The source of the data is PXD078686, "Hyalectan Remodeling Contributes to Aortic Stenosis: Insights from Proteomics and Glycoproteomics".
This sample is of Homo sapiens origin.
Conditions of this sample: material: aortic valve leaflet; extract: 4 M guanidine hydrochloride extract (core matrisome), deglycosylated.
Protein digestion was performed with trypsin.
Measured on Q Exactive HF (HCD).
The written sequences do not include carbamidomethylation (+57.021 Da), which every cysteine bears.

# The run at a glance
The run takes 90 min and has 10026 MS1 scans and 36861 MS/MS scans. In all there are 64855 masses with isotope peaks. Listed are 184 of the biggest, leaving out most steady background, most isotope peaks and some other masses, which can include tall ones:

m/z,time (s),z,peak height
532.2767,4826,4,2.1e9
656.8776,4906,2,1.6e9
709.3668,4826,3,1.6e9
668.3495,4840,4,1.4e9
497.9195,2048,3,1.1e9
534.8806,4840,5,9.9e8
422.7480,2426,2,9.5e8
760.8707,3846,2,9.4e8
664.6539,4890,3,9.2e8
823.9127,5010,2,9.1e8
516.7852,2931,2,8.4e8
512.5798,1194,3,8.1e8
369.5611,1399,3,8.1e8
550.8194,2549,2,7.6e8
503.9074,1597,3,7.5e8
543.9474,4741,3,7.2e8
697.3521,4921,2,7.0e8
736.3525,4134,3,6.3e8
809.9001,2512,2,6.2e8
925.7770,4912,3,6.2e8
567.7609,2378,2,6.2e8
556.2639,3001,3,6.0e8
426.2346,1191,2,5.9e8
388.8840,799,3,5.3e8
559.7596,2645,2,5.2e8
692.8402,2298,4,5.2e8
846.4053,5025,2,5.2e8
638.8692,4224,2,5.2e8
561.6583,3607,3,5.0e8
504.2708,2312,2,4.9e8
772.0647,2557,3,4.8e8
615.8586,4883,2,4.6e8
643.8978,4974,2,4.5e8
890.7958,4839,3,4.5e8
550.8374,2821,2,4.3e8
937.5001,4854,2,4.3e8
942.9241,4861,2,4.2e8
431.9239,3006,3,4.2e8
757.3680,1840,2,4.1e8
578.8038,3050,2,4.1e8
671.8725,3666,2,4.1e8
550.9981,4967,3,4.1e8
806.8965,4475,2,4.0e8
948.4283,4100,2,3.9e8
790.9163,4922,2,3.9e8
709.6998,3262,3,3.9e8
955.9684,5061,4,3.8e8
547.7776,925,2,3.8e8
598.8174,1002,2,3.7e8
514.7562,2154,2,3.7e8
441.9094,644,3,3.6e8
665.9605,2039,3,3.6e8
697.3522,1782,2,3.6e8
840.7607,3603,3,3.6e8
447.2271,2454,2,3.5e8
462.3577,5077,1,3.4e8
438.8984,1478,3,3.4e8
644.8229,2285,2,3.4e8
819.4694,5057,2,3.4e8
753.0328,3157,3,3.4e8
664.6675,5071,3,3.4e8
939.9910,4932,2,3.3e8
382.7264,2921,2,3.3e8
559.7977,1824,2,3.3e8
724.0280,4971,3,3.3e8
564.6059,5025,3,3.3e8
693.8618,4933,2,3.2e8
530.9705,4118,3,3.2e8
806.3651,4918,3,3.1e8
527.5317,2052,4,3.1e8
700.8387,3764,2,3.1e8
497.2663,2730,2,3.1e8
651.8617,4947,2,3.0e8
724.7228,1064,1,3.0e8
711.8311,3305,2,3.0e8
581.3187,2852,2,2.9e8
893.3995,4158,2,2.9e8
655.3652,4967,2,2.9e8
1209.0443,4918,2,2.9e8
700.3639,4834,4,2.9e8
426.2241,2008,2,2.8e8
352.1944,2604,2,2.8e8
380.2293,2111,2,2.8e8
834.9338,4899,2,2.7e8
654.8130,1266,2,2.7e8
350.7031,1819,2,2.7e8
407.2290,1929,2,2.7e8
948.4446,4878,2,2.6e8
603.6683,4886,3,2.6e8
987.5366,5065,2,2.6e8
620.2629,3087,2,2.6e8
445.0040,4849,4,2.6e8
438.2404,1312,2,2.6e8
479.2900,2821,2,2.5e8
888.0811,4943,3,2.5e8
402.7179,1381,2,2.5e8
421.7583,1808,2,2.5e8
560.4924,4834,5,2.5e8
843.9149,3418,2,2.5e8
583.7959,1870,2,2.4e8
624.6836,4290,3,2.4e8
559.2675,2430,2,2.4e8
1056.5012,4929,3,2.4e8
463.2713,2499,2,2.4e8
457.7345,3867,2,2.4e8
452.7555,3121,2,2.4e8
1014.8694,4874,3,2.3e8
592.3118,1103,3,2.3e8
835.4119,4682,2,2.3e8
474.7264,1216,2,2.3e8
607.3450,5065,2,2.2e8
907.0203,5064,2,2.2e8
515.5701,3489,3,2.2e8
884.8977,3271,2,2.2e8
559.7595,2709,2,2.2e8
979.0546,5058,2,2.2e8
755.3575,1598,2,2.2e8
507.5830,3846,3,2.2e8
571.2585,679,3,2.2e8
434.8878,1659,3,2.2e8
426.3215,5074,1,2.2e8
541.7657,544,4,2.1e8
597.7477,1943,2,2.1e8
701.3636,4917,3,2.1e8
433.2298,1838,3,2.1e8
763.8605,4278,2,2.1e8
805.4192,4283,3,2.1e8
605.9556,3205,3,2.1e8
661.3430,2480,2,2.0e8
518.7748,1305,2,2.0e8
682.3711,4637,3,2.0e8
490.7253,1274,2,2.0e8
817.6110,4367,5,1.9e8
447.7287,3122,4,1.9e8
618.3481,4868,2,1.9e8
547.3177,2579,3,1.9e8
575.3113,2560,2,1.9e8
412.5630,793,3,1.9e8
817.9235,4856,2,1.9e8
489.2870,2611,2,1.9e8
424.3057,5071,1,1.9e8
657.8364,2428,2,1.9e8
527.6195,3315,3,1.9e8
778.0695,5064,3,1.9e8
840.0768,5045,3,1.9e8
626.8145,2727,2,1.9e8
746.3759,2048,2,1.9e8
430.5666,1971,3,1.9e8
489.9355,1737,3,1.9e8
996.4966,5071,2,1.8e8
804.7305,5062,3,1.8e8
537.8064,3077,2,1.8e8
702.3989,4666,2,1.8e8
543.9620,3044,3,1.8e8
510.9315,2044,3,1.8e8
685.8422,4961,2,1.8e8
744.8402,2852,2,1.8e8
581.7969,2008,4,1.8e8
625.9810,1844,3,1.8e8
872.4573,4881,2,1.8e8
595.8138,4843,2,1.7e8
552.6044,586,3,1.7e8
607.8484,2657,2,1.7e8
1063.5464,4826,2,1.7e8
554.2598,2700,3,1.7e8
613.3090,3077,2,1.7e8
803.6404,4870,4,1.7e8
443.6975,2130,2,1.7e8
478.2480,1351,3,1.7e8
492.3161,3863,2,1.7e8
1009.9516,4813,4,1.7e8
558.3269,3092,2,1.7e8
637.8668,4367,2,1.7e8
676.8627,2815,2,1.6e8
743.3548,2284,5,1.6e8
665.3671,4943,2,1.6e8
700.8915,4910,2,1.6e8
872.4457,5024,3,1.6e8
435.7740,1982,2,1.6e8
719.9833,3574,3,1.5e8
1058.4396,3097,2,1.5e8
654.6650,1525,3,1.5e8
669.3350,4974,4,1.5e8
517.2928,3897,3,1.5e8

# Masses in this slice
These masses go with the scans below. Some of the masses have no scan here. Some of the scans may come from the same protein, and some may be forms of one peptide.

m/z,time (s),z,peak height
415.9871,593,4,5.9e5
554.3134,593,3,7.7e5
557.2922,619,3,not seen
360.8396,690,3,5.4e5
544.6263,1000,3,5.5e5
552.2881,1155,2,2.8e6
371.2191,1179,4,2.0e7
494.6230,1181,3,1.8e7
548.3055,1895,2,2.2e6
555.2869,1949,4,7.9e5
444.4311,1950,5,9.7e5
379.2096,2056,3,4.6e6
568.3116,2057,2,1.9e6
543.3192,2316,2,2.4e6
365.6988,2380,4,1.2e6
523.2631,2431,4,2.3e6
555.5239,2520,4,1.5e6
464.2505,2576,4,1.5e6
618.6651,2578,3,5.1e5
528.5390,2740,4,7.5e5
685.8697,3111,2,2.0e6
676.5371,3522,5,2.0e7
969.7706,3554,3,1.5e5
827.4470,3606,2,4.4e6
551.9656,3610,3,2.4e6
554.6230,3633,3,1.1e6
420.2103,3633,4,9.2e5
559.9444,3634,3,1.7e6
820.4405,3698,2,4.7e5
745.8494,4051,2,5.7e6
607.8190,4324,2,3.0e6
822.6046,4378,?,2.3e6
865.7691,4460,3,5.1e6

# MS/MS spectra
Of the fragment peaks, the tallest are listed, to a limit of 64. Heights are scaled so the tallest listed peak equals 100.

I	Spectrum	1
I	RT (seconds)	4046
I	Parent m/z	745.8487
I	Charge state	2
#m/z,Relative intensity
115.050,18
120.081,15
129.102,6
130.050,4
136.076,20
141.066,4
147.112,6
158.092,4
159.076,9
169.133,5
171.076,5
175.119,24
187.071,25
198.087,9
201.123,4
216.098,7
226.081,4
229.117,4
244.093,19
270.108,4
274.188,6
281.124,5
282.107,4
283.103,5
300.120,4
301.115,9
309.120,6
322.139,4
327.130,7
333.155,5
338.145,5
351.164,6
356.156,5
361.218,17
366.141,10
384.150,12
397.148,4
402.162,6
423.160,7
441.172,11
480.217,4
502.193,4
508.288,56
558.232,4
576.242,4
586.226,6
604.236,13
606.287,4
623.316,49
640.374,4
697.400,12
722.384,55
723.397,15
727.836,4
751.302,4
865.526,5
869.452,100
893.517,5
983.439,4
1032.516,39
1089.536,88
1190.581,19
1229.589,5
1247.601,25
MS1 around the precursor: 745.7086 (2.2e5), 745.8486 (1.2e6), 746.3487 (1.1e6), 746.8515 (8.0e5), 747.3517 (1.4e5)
What each peak is: 869.452 [y_7], 1089.536 [y_9], 508.288 [y_4], 722.384 [y_6], 623.316 [y_5], 1032.516 [y_8], 187.071 [internal GE], 1247.601 [y_11], 175.119 [y_1], 136.076 [imm. Y], 1190.581 [y_10], 244.093 [b_3], 115.050 [b_2], 361.218 [y_3], 120.081 [imm. F], 604.236 [b_7-18], 384.150 [b_5-18], 441.172 [b_6-18], 159.076 [internal GT], 301.115 [b_4], 216.098 [a_3], 274.188 [y_2], 402.162 [b_5], 283.103 [b_4-18], 1229.589 [y_11-18], 606.287 [y_5-17], 322.139 [internal TGY], 141.066 [internal GT-18], 158.092 [y_1-17], 226.081 [b_3-18], 751.302 [b_8-18]
Candidate peptides:
#1 GGEGTGYFVDFSVR, probability 99%

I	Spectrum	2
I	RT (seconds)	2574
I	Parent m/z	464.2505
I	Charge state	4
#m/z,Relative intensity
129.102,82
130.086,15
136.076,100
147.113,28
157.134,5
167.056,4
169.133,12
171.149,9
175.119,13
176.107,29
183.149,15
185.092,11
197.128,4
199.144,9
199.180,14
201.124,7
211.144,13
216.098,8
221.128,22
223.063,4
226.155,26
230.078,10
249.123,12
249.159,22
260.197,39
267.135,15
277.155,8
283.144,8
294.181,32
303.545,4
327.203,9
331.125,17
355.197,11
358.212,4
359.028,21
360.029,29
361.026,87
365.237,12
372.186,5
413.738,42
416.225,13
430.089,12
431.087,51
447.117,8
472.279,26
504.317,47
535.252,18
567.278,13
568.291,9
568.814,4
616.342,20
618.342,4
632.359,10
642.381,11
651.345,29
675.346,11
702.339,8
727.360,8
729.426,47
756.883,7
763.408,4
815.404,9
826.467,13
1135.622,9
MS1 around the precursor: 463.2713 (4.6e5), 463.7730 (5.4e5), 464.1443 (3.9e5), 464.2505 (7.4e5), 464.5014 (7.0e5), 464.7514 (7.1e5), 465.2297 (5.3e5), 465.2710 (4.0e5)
What each peak is: 136.076 [imm. Y], 129.102 [y_1-18], 504.317 [y_4], 294.181 [y_2], 147.113 [y_1], 221.128 [a_2], 331.125 [internal TND], 130.086 [y_1-17], 365.237 [y_6^2+], 249.123 [b_2], 632.359 [y_11^2+], 1135.622 [y_10], 702.339 [b_6-17], 277.155 [y_2-17], 372.186 [internal KDAG], 358.212 [internal PIF]
Candidate peptides:
#1 FTNDIKDAGYPKPIFK, probability 90%

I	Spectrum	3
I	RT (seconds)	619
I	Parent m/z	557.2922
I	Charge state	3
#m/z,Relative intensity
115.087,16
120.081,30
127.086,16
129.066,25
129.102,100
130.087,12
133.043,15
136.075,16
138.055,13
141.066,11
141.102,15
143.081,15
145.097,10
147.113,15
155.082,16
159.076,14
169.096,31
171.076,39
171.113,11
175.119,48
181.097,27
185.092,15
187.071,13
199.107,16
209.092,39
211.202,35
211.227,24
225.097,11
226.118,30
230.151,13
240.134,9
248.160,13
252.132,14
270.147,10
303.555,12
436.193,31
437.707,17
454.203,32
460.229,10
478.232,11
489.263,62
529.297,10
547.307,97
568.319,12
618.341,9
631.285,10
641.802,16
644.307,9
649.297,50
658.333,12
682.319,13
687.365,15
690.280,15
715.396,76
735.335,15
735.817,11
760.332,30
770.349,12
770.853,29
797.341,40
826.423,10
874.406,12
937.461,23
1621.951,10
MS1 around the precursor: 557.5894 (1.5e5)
What each peak is: 129.102 [y_1-18], 547.307 [y_5], 715.396 [y_7], 209.092 [b_2-18], 937.461 [b_9-18], 199.107 [a_2], 147.113 [y_1], 248.160 [y_2], 230.151 [y_2-18], 130.087 [y_1-17], 478.232 [b_9^2+], 826.423 [b_8], 529.297 [y_5-18], 270.147 [a_3], 618.341 [y_6]
Candidate peptides:
#1 EPAPTTTKEPAPTTTK, probability 90%
Apparently also in the isolation window: HSQTIDDPQCPSGTK/3 at m/z 557.59, with 225.097 [b_2], 454.203 [b_4], 489.263 [y_5], 649.297 [y_6], 797.341 [b_7], 874.406 [y_8]

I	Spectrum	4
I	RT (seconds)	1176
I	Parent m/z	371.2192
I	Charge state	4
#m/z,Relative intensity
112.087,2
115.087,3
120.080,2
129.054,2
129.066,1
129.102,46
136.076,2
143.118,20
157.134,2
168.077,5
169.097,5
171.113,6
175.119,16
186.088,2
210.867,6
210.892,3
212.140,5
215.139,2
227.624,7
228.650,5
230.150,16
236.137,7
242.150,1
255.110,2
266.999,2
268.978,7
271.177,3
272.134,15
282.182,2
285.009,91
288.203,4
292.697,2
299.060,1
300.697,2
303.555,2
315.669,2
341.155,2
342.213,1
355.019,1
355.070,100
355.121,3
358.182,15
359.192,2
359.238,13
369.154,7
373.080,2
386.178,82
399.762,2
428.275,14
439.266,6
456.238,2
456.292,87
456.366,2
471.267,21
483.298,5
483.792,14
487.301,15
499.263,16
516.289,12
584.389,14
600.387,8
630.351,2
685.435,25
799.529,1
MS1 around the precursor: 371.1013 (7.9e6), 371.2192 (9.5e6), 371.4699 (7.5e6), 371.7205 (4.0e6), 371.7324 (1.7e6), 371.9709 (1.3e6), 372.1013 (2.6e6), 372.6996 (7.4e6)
What each peak is: 456.292 [y_4], 386.178 [b_3], 685.435 [y_6], 471.267 [a_4], 143.118 [internal GI-28], 499.263 [b_4], 175.119 [y_1], 230.150 [internal TK], 358.182 [a_3], 272.134 [b_2], 428.275 [y_8^2+], 584.389 [y_5], 483.792 [y_9-17^2+], 359.238 [y_3], 369.154 [b_3-17], 439.266 [y_4-17], 171.113 [internal GI], 212.140 [internal TK-18], 483.298 [y_9-18^2+], 228.650 [y_4^2+], 169.097 [internal PA], 288.203 [y_2], 271.177 [y_2-17], 292.697 [y_5^2+], 112.087 [imm. R-17], 255.110 [b_2-17], 215.139 [internal IT], 186.088 [internal QG], 282.182 [internal PAI], 399.762 [y_7^2+], 242.150 [internal IQ], 342.213 [y_3-17]
Candidate peptides:
#1 RDNIQGITKPAIR, probability 99%

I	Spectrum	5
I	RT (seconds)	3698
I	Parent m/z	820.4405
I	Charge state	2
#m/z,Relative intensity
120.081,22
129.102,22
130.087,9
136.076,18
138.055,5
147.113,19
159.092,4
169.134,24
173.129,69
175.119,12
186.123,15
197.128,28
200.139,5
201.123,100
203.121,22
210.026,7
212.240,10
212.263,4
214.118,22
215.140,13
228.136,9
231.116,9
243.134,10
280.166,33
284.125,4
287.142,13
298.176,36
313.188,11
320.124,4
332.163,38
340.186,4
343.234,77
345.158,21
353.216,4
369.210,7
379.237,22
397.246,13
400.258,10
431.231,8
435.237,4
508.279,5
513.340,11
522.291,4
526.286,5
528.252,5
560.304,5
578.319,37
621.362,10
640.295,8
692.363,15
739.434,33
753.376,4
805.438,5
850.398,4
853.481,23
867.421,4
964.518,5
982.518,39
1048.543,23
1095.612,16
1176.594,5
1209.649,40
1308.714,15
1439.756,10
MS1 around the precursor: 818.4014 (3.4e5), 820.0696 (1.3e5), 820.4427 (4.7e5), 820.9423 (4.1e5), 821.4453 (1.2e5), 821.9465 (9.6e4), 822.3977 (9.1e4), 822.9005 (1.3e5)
What each peak is: 201.123 [b_2], 343.234 [y_3], 173.129 [a_2], 1209.649 [y_11], 982.518 [y_9], 332.163 [b_3], 739.434 [y_7], 197.128 [internal PV], 169.134 [internal PV-28], 853.481 [y_8], 214.118 [internal VN], 203.121 [internal VM-28], 129.102 [y_1-18], 345.158 [internal MVN], 147.113 [y_1], 1095.612 [y_10], 1308.714 [y_12], 186.123 [internal VN-28], 215.140 [internal IE-28], 513.340 [y_5], 243.134 [internal IE], 1439.756 [y_13], 231.116 [internal VM], 228.136 [internal NI], 130.087 [y_1-17], 431.231 [b_4], 200.139 [internal NI-28], 964.518 [y_9-18], 528.252 [b_5-17], 284.125 [internal PEG]
Candidate peptides:
#1 TVMVNIENPEGIPVK, probability 99%

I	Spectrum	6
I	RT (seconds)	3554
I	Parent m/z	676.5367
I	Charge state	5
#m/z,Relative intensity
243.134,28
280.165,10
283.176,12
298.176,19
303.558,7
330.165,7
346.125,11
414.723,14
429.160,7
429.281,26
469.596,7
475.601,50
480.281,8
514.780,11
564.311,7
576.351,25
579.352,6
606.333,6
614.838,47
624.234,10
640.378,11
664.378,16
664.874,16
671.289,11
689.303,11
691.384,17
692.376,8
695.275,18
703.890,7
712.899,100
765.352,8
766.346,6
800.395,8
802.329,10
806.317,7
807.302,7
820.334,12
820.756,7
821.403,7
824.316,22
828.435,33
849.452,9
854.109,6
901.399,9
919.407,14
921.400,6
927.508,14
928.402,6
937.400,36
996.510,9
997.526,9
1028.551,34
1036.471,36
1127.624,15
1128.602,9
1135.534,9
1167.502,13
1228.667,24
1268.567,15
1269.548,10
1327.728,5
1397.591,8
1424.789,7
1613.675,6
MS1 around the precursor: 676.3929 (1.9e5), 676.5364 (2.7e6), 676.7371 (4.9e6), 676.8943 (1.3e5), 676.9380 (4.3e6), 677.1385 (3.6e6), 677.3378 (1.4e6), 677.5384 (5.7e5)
What each peak is: 712.899 [y_13^2+], 475.601 [y_13^3+], 614.838 [y_11^2+], 1028.551 [y_9], 828.435 [y_7], 243.134 [b_2], 429.281 [y_4], 576.351 [y_5], 1228.667 [y_11], 298.176 [internal PVT], 691.384 [y_6], 664.874 [y_12^2+ isotope], 664.378 [y_12^2+], 1127.624 [y_10], 927.508 [y_8], 919.407 [b_8], 414.723 [y_7^2+], 283.176 [internal PGK], 820.334 [b_7], 671.289 [b_6-18], 346.125 [internal ESE], 689.303 [b_6], 514.780 [y_9^2+], 280.165 [y_5-17^2+], 802.329 [b_7-18], 996.510 [y_19-18^2+], 901.399 [b_8-18], 1424.789 [y_13], 703.890 [y_13-18^2+], 330.165 [b_3], 820.756 [y_23^3+], 564.311 [y_10^2+], 928.402 [b_17^2+], 1327.728 [y_12]
Candidate peptides:
#1 LESEETMVLEAHDAQGDVPVTVTVHDFPGKK, probability 99%

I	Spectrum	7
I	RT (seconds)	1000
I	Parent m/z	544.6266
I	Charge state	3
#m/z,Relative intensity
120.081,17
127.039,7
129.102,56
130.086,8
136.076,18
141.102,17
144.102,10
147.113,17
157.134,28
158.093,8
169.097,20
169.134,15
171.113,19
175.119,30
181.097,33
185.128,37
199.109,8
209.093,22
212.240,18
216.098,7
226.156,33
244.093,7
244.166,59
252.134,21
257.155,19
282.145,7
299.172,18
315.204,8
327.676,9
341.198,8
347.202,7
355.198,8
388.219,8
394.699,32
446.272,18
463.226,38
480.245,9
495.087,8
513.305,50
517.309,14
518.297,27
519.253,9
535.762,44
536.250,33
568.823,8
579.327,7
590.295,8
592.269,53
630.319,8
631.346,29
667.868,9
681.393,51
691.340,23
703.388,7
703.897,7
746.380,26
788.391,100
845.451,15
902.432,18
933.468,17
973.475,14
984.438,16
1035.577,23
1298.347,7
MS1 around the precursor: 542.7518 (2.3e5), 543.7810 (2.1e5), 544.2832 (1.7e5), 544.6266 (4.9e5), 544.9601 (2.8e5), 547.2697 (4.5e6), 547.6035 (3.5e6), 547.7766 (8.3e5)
What each peak is: 244.166 [y_2], 129.102 [y_1-18], 681.393 [y_7], 513.305 [y_5], 226.156 [y_2-18], 518.297 [y_10^2+], 1035.577 [y_10], 209.093 [b_2-18], 257.155 [y_5^2+], 933.468 [b_9-18], 147.113 [y_1], 667.868 [y_13^2+], 130.086 [y_1-17], 355.198 [internal PKE], 199.109 [a_2], 568.823 [y_11^2+], 341.198 [y_7^2+], 315.204 [y_3], 703.388 [y_14^2+]
Candidate peptides:
#1 EPAPTTPKEPAPTAPK, probability 99%

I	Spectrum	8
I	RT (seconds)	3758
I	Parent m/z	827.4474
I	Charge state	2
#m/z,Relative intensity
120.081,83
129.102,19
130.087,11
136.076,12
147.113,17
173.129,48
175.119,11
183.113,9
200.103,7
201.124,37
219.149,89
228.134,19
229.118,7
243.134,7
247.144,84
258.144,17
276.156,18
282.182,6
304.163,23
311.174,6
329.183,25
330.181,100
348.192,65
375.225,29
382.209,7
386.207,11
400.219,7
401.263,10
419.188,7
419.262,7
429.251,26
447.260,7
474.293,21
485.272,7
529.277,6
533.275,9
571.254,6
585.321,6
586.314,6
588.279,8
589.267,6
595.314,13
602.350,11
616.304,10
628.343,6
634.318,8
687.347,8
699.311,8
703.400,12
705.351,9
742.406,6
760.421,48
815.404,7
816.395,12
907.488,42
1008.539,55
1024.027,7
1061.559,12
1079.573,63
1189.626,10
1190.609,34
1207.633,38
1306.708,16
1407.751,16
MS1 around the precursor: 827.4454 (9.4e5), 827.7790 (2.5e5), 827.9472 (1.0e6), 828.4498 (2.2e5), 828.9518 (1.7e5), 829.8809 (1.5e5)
What each peak is: 330.181 [b_3-18], 219.149 [a_2], 247.144 [b_2], 120.081 [imm. F], 348.192 [b_3], 1079.573 [y_10], 1008.539 [y_9], 760.421 [y_7], 173.129 [internal VT-28], 907.488 [y_8], 1207.633 [y_11], 201.124 [internal VT], 1190.609 [y_11-17], 375.225 [y_3], 429.251 [b_4-18], 329.183 [internal TVQ], 474.293 [y_4], 228.134 [internal VQ], 129.102 [y_1-18], 276.156 [y_2], 147.113 [y_1], 258.144 [y_2-18], 1407.751 [y_13], 1306.708 [y_12], 595.314 [y_11-18^2+], 1061.559 [y_10-18], 703.400 [y_6], 602.350 [y_5], 386.207 [internal GTQV], 130.087 [y_1-17], 1189.626 [y_11-18], 183.113 [internal VT-18], 200.103 [internal QA], 400.219 [internal TVQA], 447.260 [b_4], 419.262 [a_4], 229.118 [internal VE], 742.406 [y_7-18], 628.343 [b_6-18], 585.321 [y_5-17], 311.174 [internal TVQ-18]
Candidate peptides:
#1 FVTVQATFGTQVVEK, probability 99%

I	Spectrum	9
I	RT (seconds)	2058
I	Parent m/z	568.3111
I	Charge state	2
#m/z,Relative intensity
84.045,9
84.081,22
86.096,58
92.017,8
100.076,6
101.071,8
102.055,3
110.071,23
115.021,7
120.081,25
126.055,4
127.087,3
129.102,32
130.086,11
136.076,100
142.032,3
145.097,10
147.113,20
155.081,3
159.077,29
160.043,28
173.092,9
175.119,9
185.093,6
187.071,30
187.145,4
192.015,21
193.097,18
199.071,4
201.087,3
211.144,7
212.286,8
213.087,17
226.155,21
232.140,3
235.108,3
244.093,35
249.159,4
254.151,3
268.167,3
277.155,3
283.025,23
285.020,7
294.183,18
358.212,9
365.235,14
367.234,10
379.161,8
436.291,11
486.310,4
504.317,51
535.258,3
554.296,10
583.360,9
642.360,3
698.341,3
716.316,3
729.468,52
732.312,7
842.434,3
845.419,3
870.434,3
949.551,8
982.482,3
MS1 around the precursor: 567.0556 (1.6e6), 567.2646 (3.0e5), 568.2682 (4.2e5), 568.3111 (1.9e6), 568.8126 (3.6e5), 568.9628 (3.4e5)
Against scan 2, the neutral mass is about 718.37 Da lighter. The peaks in common include that scan's y_1, y_2, y_4 and y_6^2+.
What each peak is: 136.076 [imm. Y], 86.096 [imm. L/I], 729.468 [y_6], 504.317 [y_4], 244.093 [b_3], 129.102 [y_1-18], 187.071 [b_2], 159.077 [a_2], 120.081 [imm. F], 84.081 [imm. K-17], 226.155 [internal PK], 147.113 [y_1], 294.183 [y_2], 365.235 [y_6^2+], 130.086 [y_1-17], 436.291 [internal PKPI], 583.360 [internal PKPIF], 358.212 [internal PIF], 949.551 [y_8], 211.144 [internal PI], 486.310 [y_4-18], 277.155 [y_2-17], 842.434 [b_8]
Candidate peptides:
#1 DAGYPKPIFK, probability 99%

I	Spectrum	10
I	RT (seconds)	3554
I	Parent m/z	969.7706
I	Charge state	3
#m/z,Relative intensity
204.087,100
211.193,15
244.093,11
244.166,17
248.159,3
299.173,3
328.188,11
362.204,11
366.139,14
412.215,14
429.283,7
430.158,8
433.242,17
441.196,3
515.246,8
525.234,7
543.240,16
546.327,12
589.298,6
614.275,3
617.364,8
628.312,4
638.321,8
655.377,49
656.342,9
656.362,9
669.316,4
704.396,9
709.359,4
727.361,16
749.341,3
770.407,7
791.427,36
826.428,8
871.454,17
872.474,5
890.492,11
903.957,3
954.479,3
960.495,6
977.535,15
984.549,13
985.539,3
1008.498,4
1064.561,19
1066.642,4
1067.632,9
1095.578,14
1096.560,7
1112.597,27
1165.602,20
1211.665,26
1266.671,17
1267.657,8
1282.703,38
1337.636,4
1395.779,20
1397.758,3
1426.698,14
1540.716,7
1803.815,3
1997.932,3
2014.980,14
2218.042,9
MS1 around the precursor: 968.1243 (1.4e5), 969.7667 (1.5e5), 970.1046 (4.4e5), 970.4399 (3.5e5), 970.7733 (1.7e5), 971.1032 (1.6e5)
What each peak is: 204.087 [HexNAc oxonium], 791.427 [y_8], 1165.602 [y_12], 1064.561 [y_11], 433.242 [y_4], 1266.671 [y_13], 977.535 [y_10], 366.139 [HexHexNAc oxonium], 2014.980 [Y0], 1426.698 [y_14], 546.327 [y_5], 328.188 [b_3], 362.204 [y_3], 890.492 [y_9], 704.396 [y_7], 2218.042 [Y1], 617.364 [y_6], 1540.716 [y_15], 589.298 [b_5], 960.495 [y_10-17], 872.474 [y_9-18], 248.159 [y_2], 749.341 [b_6], 299.173 [internal LAN]
Candidate peptides:
#1 VIDFN[Glycan:HexNAc2Hex3]CTTSSVSSALANTK, probability 90%

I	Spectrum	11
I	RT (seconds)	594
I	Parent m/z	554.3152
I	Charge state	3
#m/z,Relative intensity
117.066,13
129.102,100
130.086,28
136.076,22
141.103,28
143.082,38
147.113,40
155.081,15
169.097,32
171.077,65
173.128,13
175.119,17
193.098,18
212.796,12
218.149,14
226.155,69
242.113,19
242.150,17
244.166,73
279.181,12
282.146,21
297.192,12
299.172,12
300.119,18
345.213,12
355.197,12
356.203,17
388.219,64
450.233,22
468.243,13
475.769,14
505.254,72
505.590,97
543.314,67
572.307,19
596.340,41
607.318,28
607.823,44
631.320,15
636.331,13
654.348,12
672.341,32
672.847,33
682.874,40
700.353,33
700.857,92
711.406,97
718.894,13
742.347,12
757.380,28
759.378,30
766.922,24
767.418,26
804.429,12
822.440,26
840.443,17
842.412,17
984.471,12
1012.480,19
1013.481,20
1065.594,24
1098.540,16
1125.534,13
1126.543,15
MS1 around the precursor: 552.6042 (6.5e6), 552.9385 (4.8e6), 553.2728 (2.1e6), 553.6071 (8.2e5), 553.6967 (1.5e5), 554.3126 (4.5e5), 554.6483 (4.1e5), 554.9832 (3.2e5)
What each peak is: 129.102 [y_1-18], 711.406 [y_7], 244.166 [y_2], 226.155 [b_2], 543.314 [y_5], 596.340 [b_6], 682.874 [y_13^2+], 147.113 [y_1], 130.086 [y_1-17], 767.418 [y_15^2+ isotope], 822.440 [y_8-18], 766.922 [y_15^2+], 1065.594 [y_10], 840.443 [y_8], 356.203 [y_7^2+], 475.769 [b_9^2+], 468.243 [internal PAPTT], 297.192 [b_3], 654.348 [internal PTTPKE], 355.197 [internal PKE], 279.181 [b_3-18], 345.213 [y_3]
Candidate peptides:
#1 KPAPTTPKEPAPTTPK, probability 99%

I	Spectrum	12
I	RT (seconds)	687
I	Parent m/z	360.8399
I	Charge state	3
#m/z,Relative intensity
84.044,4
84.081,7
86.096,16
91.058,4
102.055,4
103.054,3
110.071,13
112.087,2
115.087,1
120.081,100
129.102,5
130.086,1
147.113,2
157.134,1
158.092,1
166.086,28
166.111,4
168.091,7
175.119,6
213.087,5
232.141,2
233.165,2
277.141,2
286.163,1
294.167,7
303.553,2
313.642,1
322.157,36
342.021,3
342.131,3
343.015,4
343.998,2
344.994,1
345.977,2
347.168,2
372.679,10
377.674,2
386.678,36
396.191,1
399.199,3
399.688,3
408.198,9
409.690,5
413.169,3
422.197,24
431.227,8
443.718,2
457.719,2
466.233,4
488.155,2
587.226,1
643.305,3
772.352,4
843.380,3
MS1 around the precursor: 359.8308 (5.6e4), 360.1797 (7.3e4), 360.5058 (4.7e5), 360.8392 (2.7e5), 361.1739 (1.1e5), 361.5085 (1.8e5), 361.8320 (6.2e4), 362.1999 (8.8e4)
What each peak is: 322.157 [y_5^2+], 110.071 [imm. H], 372.679 [y_6^2+], 408.198 [y_7^2+], 84.081 [imm. K-17], 129.102 [y_1-18], 84.044 [imm. E-18], 102.055 [imm. E], 643.305 [y_5], 399.688 [y_7-17^2+], 147.113 [y_1], 130.086 [y_1-17], 313.642 [y_5-17^2+]
Candidate peptides:
#1 HQATHTEEK, probability 90%

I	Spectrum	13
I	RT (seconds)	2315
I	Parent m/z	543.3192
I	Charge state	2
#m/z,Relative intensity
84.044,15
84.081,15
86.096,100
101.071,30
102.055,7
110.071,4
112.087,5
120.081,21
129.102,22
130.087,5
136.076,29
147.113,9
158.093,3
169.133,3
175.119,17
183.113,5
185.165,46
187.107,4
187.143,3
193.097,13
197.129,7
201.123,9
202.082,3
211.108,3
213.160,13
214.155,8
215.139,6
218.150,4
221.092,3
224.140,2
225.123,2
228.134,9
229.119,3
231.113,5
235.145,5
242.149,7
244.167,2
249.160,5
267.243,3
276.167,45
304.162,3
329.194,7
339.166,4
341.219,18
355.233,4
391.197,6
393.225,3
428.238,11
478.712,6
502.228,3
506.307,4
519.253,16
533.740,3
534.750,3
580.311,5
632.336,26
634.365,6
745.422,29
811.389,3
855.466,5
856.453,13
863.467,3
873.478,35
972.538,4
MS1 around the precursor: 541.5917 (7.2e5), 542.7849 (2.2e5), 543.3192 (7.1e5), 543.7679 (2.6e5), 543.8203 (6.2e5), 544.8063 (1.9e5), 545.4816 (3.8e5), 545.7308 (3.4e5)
What each peak is: 86.096 [imm. L/I], 185.165 [a_2], 276.167 [y_2], 873.478 [y_7], 101.071 [imm. Q], 745.422 [y_6], 632.336 [y_5], 341.219 [b_3], 175.119 [y_1], 519.253 [y_4], 84.044 [imm. Q-17], 213.160 [b_2], 856.453 [y_7-17], 428.238 [y_7-18^2+], 228.134 [internal VQ], 214.155 [internal QL-28], 242.149 [internal QL], 391.197 [y_3], 855.466 [y_7-18], 112.087 [imm. R-17], 355.233 [internal QLI], 158.093 [y_1-17], 502.228 [y_4-17]
Candidate peptides:
#1 IVQLIQDTR, probability 99%

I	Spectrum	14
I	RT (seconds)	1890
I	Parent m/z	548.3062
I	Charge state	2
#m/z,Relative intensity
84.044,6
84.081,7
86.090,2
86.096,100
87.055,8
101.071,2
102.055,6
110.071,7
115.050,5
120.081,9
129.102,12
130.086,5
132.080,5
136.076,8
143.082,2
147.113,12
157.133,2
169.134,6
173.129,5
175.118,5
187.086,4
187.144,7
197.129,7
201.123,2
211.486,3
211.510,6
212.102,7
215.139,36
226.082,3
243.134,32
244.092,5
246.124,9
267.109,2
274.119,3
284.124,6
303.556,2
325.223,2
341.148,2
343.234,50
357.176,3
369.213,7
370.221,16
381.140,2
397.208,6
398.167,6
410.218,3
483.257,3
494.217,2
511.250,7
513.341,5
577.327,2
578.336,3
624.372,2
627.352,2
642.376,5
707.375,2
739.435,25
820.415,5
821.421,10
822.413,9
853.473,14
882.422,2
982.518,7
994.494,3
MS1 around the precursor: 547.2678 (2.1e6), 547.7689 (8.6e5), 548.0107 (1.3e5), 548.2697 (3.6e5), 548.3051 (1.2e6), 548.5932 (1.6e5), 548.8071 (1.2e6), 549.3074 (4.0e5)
Relative to scan 5, the neutral mass is about 544.27 Da lighter. Recurring here: that scan's y_1, y_3, y_5, y_7, y_8 and y_9.
What each peak is: 86.096 [imm. L/I], 343.234 [y_3], 215.139 [a_2], 243.134 [b_2], 739.435 [y_7], 370.221 [y_7^2+], 853.473 [y_8], 147.113 [y_1], 129.102 [y_1-18], 87.055 [imm. N], 982.518 [y_9], 84.081 [imm. K-17], 197.129 [internal PV], 212.102 [internal NP], 397.208 [internal PEGI], 169.134 [internal PV-28], 84.044 [imm. E-18], 398.167 [internal NPEG], 102.055 [imm. E], 284.124 [internal PEG], 130.086 [y_1-17], 642.376 [y_6], 513.341 [y_5], 244.092 [internal EN], 357.176 [b_3], 226.082 [internal EN-18], 483.257 [y_9-17^2+], 624.372 [y_6-18], 325.223 [y_3-18], 341.148 [internal ENP]
Candidate peptides:
#1 IENPEGIPVK, probability 99%

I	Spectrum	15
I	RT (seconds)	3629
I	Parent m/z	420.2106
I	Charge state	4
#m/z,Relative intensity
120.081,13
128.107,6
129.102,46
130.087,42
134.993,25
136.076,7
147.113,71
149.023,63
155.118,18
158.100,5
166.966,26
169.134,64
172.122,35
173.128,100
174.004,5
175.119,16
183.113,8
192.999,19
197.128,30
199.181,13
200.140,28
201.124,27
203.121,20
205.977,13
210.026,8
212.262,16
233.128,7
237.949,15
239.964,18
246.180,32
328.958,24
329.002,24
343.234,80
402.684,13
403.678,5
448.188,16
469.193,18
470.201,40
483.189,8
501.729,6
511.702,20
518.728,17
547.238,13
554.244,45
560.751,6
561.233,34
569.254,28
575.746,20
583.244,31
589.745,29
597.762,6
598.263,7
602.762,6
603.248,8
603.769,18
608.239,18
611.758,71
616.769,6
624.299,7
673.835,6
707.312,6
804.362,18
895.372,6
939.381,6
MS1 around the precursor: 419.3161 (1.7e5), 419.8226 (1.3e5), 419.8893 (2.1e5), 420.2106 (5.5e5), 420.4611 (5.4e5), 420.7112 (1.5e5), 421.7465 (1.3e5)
Relative to scan 5, this peptide measures about 37.95 Da heavier. The peaks in common include that scan's b_2, y_1 and y_3.
What each peak is: 173.128 [a_2], 343.234 [y_3], 147.113 [y_1], 129.102 [y_1-18], 130.087 [y_1-17], 172.122 [y_3^2+], 246.180 [y_2], 201.124 [b_2], 183.113 [b_2-18], 624.299 [y_11^2+], 939.381 [b_8], 673.835 [y_12^2+], 501.729 [y_9-18^2+]
Candidate peptides:
#1 TVMVNIENPEGIPVK plus a calcium ion in place of two protons (+37.947 Da), site not determined, probability 90%

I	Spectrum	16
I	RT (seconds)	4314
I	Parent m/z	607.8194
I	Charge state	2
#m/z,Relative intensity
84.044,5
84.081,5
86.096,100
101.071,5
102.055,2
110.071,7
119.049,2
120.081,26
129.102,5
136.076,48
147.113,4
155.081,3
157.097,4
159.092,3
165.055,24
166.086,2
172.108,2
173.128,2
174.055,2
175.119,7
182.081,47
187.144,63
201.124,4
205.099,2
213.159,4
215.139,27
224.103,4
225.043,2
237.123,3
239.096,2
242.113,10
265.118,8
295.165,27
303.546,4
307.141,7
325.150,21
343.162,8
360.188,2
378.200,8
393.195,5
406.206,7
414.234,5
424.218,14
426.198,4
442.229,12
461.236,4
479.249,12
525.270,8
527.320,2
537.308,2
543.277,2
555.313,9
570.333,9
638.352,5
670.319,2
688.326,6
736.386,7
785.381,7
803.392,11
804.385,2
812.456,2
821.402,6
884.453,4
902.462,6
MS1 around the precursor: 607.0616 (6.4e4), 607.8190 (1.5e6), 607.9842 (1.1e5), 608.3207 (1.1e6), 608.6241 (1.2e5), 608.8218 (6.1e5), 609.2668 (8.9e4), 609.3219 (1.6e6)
What each peak is: 86.096 [imm. L/I], 187.144 [a_2], 136.076 [imm. Y], 182.081 [y_1], 295.165 [y_2], 215.139 [b_2], 442.229 [internal PGSTV], 479.249 [b_4], 803.392 [b_8-18], 242.113 [internal PGS], 555.313 [internal PGSTVL], 265.118 [internal YT], 378.200 [b_3], 343.162 [internal TPGS], 736.386 [y_7], 821.402 [b_8], 902.462 [b_9-18], 461.236 [b_4-18], 201.124 [internal TV], 224.103 [internal PGS-18], 213.159 [internal VL], 155.081 [internal PG], 237.123 [internal YT-28], 173.128 [internal TV-28], 360.188 [b_3-18]
Candidate peptides:
#1 TIYTPGSTVLY, probability 99%

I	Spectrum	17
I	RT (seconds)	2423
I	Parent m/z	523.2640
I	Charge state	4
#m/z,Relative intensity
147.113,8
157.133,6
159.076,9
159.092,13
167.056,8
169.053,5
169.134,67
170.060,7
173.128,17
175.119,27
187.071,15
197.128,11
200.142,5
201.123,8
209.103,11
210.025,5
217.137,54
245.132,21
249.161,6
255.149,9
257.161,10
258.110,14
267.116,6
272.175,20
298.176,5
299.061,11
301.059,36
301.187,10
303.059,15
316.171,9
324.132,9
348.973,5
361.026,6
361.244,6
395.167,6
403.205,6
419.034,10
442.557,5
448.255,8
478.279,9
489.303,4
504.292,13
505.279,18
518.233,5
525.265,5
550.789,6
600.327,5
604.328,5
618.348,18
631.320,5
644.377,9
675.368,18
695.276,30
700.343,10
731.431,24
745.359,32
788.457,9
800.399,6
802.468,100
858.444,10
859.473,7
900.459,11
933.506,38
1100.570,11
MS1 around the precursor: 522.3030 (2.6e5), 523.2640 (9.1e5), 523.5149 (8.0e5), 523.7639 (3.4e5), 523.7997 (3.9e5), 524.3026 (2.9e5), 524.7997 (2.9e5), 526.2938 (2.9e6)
What each peak is: 695.276 [b_7], 1100.570 [y_10], 209.103 [b_2], 900.459 [y_8], 301.187 [y_3], 700.343 [y_6], 324.132 [b_3], 448.255 [y_4], 147.113 [y_1], 395.167 [b_4], 550.789 [y_10^2+], 600.327 [y_11^2+]
Candidate peptides:
#1 AHDAQGDVPVTVTVHDFPGK, probability 90%

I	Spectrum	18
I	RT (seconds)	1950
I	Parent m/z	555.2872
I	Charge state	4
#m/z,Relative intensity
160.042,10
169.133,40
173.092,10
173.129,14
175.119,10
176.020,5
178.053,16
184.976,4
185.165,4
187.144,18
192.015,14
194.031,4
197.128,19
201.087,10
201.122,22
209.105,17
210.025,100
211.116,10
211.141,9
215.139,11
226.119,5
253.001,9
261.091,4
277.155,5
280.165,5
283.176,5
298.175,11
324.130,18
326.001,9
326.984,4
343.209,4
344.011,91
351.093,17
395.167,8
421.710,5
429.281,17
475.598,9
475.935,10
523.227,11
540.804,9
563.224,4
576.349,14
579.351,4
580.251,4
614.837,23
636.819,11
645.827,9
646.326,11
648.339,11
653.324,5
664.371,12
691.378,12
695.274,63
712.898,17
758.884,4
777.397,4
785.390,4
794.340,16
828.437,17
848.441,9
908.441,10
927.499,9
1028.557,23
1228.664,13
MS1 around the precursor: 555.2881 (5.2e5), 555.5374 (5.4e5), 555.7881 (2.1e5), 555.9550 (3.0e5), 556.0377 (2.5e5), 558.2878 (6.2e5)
Compared with scan 17, the neutral mass is about 128.09 Da heavier. Recurring here: that scan's b_2, b_3, b_4 and b_7. Moved by the same mass: scan 17's y_3 to 429.281 (y_4 here), y_4 to 576.349 (y_5 here), y_6 to 828.437 (y_7 here), y_8 to 1028.557 (y_9 here), y_10 to 1228.664 (y_11 here).
What each peak is: 695.274 [b_7], 614.837 [y_11^2+], 1028.557 [y_9], 324.130 [b_3], 712.898 [y_13^2+], 828.437 [y_7], 429.281 [y_4], 209.105 [b_2], 794.340 [b_8], 576.349 [y_5], 1228.664 [y_11], 691.378 [y_6], 664.371 [y_12^2+], 523.227 [b_5], 298.175 [internal PVT], 646.326 [b_13^2+], 475.935 [y_13^3+ isotope], 927.499 [y_8], 475.598 [y_13^3+], 395.167 [b_4], 283.176 [internal PGK], 280.165 [y_5-17^2+], 580.251 [b_6], 563.224 [b_6-17]
Candidate peptides:
#1 AHDAQGDVPVTVTVHDFPGKK, probability 99%

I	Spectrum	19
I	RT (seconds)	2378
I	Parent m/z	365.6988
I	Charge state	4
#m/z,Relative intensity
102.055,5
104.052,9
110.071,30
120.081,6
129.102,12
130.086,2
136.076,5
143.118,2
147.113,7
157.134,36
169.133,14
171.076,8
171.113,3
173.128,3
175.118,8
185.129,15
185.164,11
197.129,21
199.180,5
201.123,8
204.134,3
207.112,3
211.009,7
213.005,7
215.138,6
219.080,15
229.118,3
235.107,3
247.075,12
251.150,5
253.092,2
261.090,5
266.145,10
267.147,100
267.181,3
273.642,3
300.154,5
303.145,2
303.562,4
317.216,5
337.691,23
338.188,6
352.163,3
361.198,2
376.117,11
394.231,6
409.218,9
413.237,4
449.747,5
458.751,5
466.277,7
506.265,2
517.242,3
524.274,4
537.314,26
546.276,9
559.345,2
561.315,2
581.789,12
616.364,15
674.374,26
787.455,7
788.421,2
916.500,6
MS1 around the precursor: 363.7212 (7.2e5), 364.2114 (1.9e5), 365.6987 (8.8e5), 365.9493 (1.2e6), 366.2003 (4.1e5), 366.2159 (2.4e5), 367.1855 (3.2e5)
What each peak is: 157.134 [a_2], 110.071 [imm. H], 674.374 [y_5], 537.314 [y_4], 337.691 [y_5^2+], 185.129 [b_2], 581.789 [y_9^2+], 129.102 [y_1-18], 376.117 [internal DME], 104.052 [imm. M], 787.455 [y_6], 147.113 [y_1], 466.277 [y_3], 916.500 [y_7], 394.231 [y_6^2+], 458.751 [y_7^2+], 300.154 [internal ALD], 136.076 [imm. Y], 102.055 [imm. E], 449.747 [y_7-18^2+], 524.274 [y_8^2+], 413.237 [b_4], 361.198 [prec-18^4+], 130.086 [y_1-17]
Candidate peptides:
#1 LALDMEIHAYRK, probability 99%

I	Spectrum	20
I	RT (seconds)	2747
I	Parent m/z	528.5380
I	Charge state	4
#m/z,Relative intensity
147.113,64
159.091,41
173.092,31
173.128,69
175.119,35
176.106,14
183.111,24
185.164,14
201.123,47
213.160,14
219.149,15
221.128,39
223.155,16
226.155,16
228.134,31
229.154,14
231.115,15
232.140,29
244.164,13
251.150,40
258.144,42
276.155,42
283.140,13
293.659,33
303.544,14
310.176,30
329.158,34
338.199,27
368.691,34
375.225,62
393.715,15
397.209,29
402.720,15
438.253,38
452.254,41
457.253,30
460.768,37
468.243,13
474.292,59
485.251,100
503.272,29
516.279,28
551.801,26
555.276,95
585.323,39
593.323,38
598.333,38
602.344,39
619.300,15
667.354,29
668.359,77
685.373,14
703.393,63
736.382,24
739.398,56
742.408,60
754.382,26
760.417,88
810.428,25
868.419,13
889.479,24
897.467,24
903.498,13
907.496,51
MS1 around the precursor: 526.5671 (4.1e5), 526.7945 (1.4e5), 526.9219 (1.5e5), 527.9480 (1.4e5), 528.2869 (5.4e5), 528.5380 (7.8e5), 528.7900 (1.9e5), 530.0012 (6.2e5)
What each peak is: 760.417 [y_7], 173.128 [internal VT-28], 147.113 [y_1], 703.393 [b_6], 375.225 [y_3], 742.408 [y_7-18], 474.292 [y_4], 907.496 [y_8], 201.123 [internal VT], 258.144 [y_2-18], 276.155 [y_2], 452.254 [b_8^2+], 602.344 [y_5], 585.323 [y_5-17], 593.323 [b_11-18^2+], 329.158 [b_3], 293.659 [b_5-18^2+], 228.134 [internal VQ], 173.092 [internal AT], 457.253 [b_4], 667.354 [b_12-17^2+], 516.279 [b_9^2+], 551.801 [b_10^2+], 810.428 [b_15-17^2+], 183.111 [internal VT-18], 889.479 [y_8-18], 393.715 [b_7-18^2+], 402.720 [b_7^2+], 685.373 [b_6-18], 903.498 [b_8]
Candidate peptides:
#1 GRN[Deamidated]KFVTVQATFGTQVVEK selected as M+1, probability 90%

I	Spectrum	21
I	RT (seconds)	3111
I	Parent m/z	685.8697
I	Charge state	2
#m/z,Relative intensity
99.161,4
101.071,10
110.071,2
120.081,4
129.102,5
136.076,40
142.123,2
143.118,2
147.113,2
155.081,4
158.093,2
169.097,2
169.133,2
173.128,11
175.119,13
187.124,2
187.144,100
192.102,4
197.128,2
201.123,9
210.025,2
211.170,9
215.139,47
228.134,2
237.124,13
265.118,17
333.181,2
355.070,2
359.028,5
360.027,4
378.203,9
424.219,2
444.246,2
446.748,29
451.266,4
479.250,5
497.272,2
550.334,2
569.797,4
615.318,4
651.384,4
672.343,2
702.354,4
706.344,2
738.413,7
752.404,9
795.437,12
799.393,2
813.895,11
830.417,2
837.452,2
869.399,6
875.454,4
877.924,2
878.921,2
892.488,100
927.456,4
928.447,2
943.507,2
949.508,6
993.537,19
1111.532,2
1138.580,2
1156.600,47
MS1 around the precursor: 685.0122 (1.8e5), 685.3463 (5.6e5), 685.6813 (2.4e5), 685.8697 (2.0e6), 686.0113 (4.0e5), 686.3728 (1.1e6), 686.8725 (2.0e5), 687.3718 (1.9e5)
Against scan 16, this peptide measures about 156.10 Da heavier. Recurring here: scan 16's b_2, b_3 and b_4. Moved by the same mass: scan 16's y_2 to 451.266 (y_3 here), y_7 to 892.488 (y_8 here).
What each peak is: 187.144 [a_2], 892.488 [y_8], 215.139 [b_2], 1156.600 [y_10], 136.076 [imm. Y], 446.748 [y_8^2+], 993.537 [y_9], 265.118 [internal YT], 175.119 [y_1], 237.124 [internal YT-28], 795.437 [y_7], 173.128 [internal TV-28], 378.203 [b_3], 201.123 [internal TV], 738.413 [y_6], 479.250 [b_4], 451.266 [y_3], 651.384 [y_5], 569.797 [y_10-18^2+], 615.318 [b_6-18], 155.081 [internal PG], 875.454 [y_8-17], 1138.580 [y_10-18], 197.128 [b_2-18], 497.272 [y_9^2+], 158.093 [y_1-17], 550.334 [y_4]
Candidate peptides:
#1 TIYTPGSTVLYR, probability 99%

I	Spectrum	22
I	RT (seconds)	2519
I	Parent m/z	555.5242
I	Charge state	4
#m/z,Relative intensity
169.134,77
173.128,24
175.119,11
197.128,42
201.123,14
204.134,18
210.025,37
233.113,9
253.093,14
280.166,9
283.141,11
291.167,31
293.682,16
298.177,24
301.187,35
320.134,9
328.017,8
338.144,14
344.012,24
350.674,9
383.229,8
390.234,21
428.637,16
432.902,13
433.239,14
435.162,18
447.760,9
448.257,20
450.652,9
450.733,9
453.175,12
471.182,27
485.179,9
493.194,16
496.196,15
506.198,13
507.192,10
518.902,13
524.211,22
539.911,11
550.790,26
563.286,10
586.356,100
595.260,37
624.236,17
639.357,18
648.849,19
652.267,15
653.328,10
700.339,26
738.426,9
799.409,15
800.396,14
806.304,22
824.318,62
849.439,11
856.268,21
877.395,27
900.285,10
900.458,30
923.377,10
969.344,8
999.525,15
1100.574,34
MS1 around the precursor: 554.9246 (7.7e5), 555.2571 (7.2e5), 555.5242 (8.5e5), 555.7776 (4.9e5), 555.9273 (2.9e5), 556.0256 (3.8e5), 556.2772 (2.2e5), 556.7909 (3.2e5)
Against scan 17, this peptide measures about 129.04 Da heavier. The peaks in common include scan 17's y_3, y_4, y_6, y_8, y_10 and y_10^2+. Moved by the same mass: that scan's b_2 to 338.144 (b_3 here), b_3 to 453.175 (b_4 here), b_4 to 524.211 (b_5 here), b_7 to 824.318 (b_8 here).
What each peak is: 824.318 [b_8], 301.187 [y_3], 1100.574 [y_10], 900.458 [y_8], 550.790 [y_10^2+], 700.339 [y_6], 298.177 [internal PVT], 806.304 [b_8-18], 524.211 [b_5], 448.257 [y_4], 648.849 [y_12^2+], 435.162 [b_4-18], 204.134 [y_2], 799.409 [y_7], 652.267 [b_6], 999.525 [y_9], 338.144 [b_3], 433.239 [y_12^3+ isotope], 506.198 [b_5-18], 432.902 [y_12^3+], 453.175 [b_4], 563.286 [y_5], 923.377 [b_9], 350.674 [y_6^2+], 450.733 [y_8^2+], 320.134 [b_3-18], 280.166 [internal PVT-18]
Candidate peptides:
#1 EAHDAQGDVPVTVTVHDFPGK, probability 99%

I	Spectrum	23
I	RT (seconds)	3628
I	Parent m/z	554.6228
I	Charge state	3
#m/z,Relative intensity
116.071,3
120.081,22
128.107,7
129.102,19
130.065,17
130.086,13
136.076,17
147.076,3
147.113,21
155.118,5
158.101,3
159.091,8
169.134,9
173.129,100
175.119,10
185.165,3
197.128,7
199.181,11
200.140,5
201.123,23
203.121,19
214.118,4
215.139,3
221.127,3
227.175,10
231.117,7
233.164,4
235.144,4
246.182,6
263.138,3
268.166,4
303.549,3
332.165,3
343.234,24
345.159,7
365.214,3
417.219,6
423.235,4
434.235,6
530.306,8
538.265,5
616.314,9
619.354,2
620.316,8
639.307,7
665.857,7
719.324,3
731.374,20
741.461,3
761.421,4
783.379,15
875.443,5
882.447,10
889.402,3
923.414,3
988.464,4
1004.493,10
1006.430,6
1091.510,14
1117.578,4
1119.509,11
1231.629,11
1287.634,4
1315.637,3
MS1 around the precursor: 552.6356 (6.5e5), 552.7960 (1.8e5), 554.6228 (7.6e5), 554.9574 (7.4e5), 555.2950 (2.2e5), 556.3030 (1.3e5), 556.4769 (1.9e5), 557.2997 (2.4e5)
What each peak is: none made
Candidate peptides: no reliable match

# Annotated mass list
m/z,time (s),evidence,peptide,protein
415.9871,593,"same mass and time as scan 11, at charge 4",KPAPTTPKEPAPTTPK,PRG4
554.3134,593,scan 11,KPAPTTPKEPAPTTPK,PRG4
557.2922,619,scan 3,EPAPTTTKEPAPTTTK,PRG4
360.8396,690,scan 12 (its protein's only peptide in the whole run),HQATHTEEK,ZNF180 (rests on one peptide)
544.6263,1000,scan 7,EPAPTTPKEPAPTAPK,PRG4
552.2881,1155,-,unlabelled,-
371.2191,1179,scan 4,RDNIQGITKPAIR,H4C1
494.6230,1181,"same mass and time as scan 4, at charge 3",RDNIQGITKPAIR,H4C1
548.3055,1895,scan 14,IENPEGIPVK,C3
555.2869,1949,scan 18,AHDAQGDVPVTVTVHDFPGKK,C3
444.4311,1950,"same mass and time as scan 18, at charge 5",AHDAQGDVPVTVTVHDFPGKK,C3
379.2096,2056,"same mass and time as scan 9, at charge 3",DAGYPKPIFK,PRG4
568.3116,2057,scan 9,DAGYPKPIFK,PRG4
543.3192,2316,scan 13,IVQLIQDTR,CPN1
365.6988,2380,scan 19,LALDMEIHAYRK,LMNA
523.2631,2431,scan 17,AHDAQGDVPVTVTVHDFPGK,C3
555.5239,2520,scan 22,EAHDAQGDVPVTVTVHDFPGK,C3
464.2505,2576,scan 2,FTNDIKDAGYPKPIFK,PRG4
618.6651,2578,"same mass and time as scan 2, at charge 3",FTNDIKDAGYPKPIFK,PRG4
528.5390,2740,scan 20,GRN[Deamidated]KFVTVQATFGTQVVEK selected as M+1,C3
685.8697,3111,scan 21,TIYTPGSTVLYR,C3
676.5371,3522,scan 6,LESEETMVLEAHDAQGDVPVTVTVHDFPGKK,C3
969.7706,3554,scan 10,VIDFN[Glycan:HexNAc2Hex3]CTTSSVSSALANTK,HRG
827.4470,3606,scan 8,FVTVQATFGTQVVEK,C3
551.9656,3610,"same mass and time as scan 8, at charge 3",FVTVQATFGTQVVEK,C3
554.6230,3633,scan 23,unlabelled,-
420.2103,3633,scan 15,"TVMVNIENPEGIPVK and a calcium ion in place of two protons (+37.947 Da), position not fixed by the fragments",C3
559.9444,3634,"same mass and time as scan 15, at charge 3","TVMVNIENPEGIPVK, carrying a calcium ion in place of two protons (+37.947 Da) at an undetermined site",C3
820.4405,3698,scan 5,TVMVNIENPEGIPVK,C3
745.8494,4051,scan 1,GGEGTGYFVDFSVR,HRG
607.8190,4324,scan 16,TIYTPGSTVLY,C3
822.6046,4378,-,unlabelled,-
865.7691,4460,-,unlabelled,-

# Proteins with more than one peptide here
- Scans 1 and 10: 2 peptides of Histidine-rich glycoprotein (HRG, P04196). These scans cover residues 121-139 and 188-201 of its 525 residues.
- Scans 2, 3, 7, 9 and 11: 5 peptides of Proteoglycan 4 (PRG4, Q92954). These scans cover residues 411-426, 442-457, 473-488 and 1219-1234 of its 1404 residues.
- Scans 5, 6, 8, 14, 15, 16, 17, 18, 20, 21 and 22: 10 peptides of Complement C3 (C3, P01024). These scans cover residues 36-66, 101-119, 137-148 and 162-176 of its 1663 residues.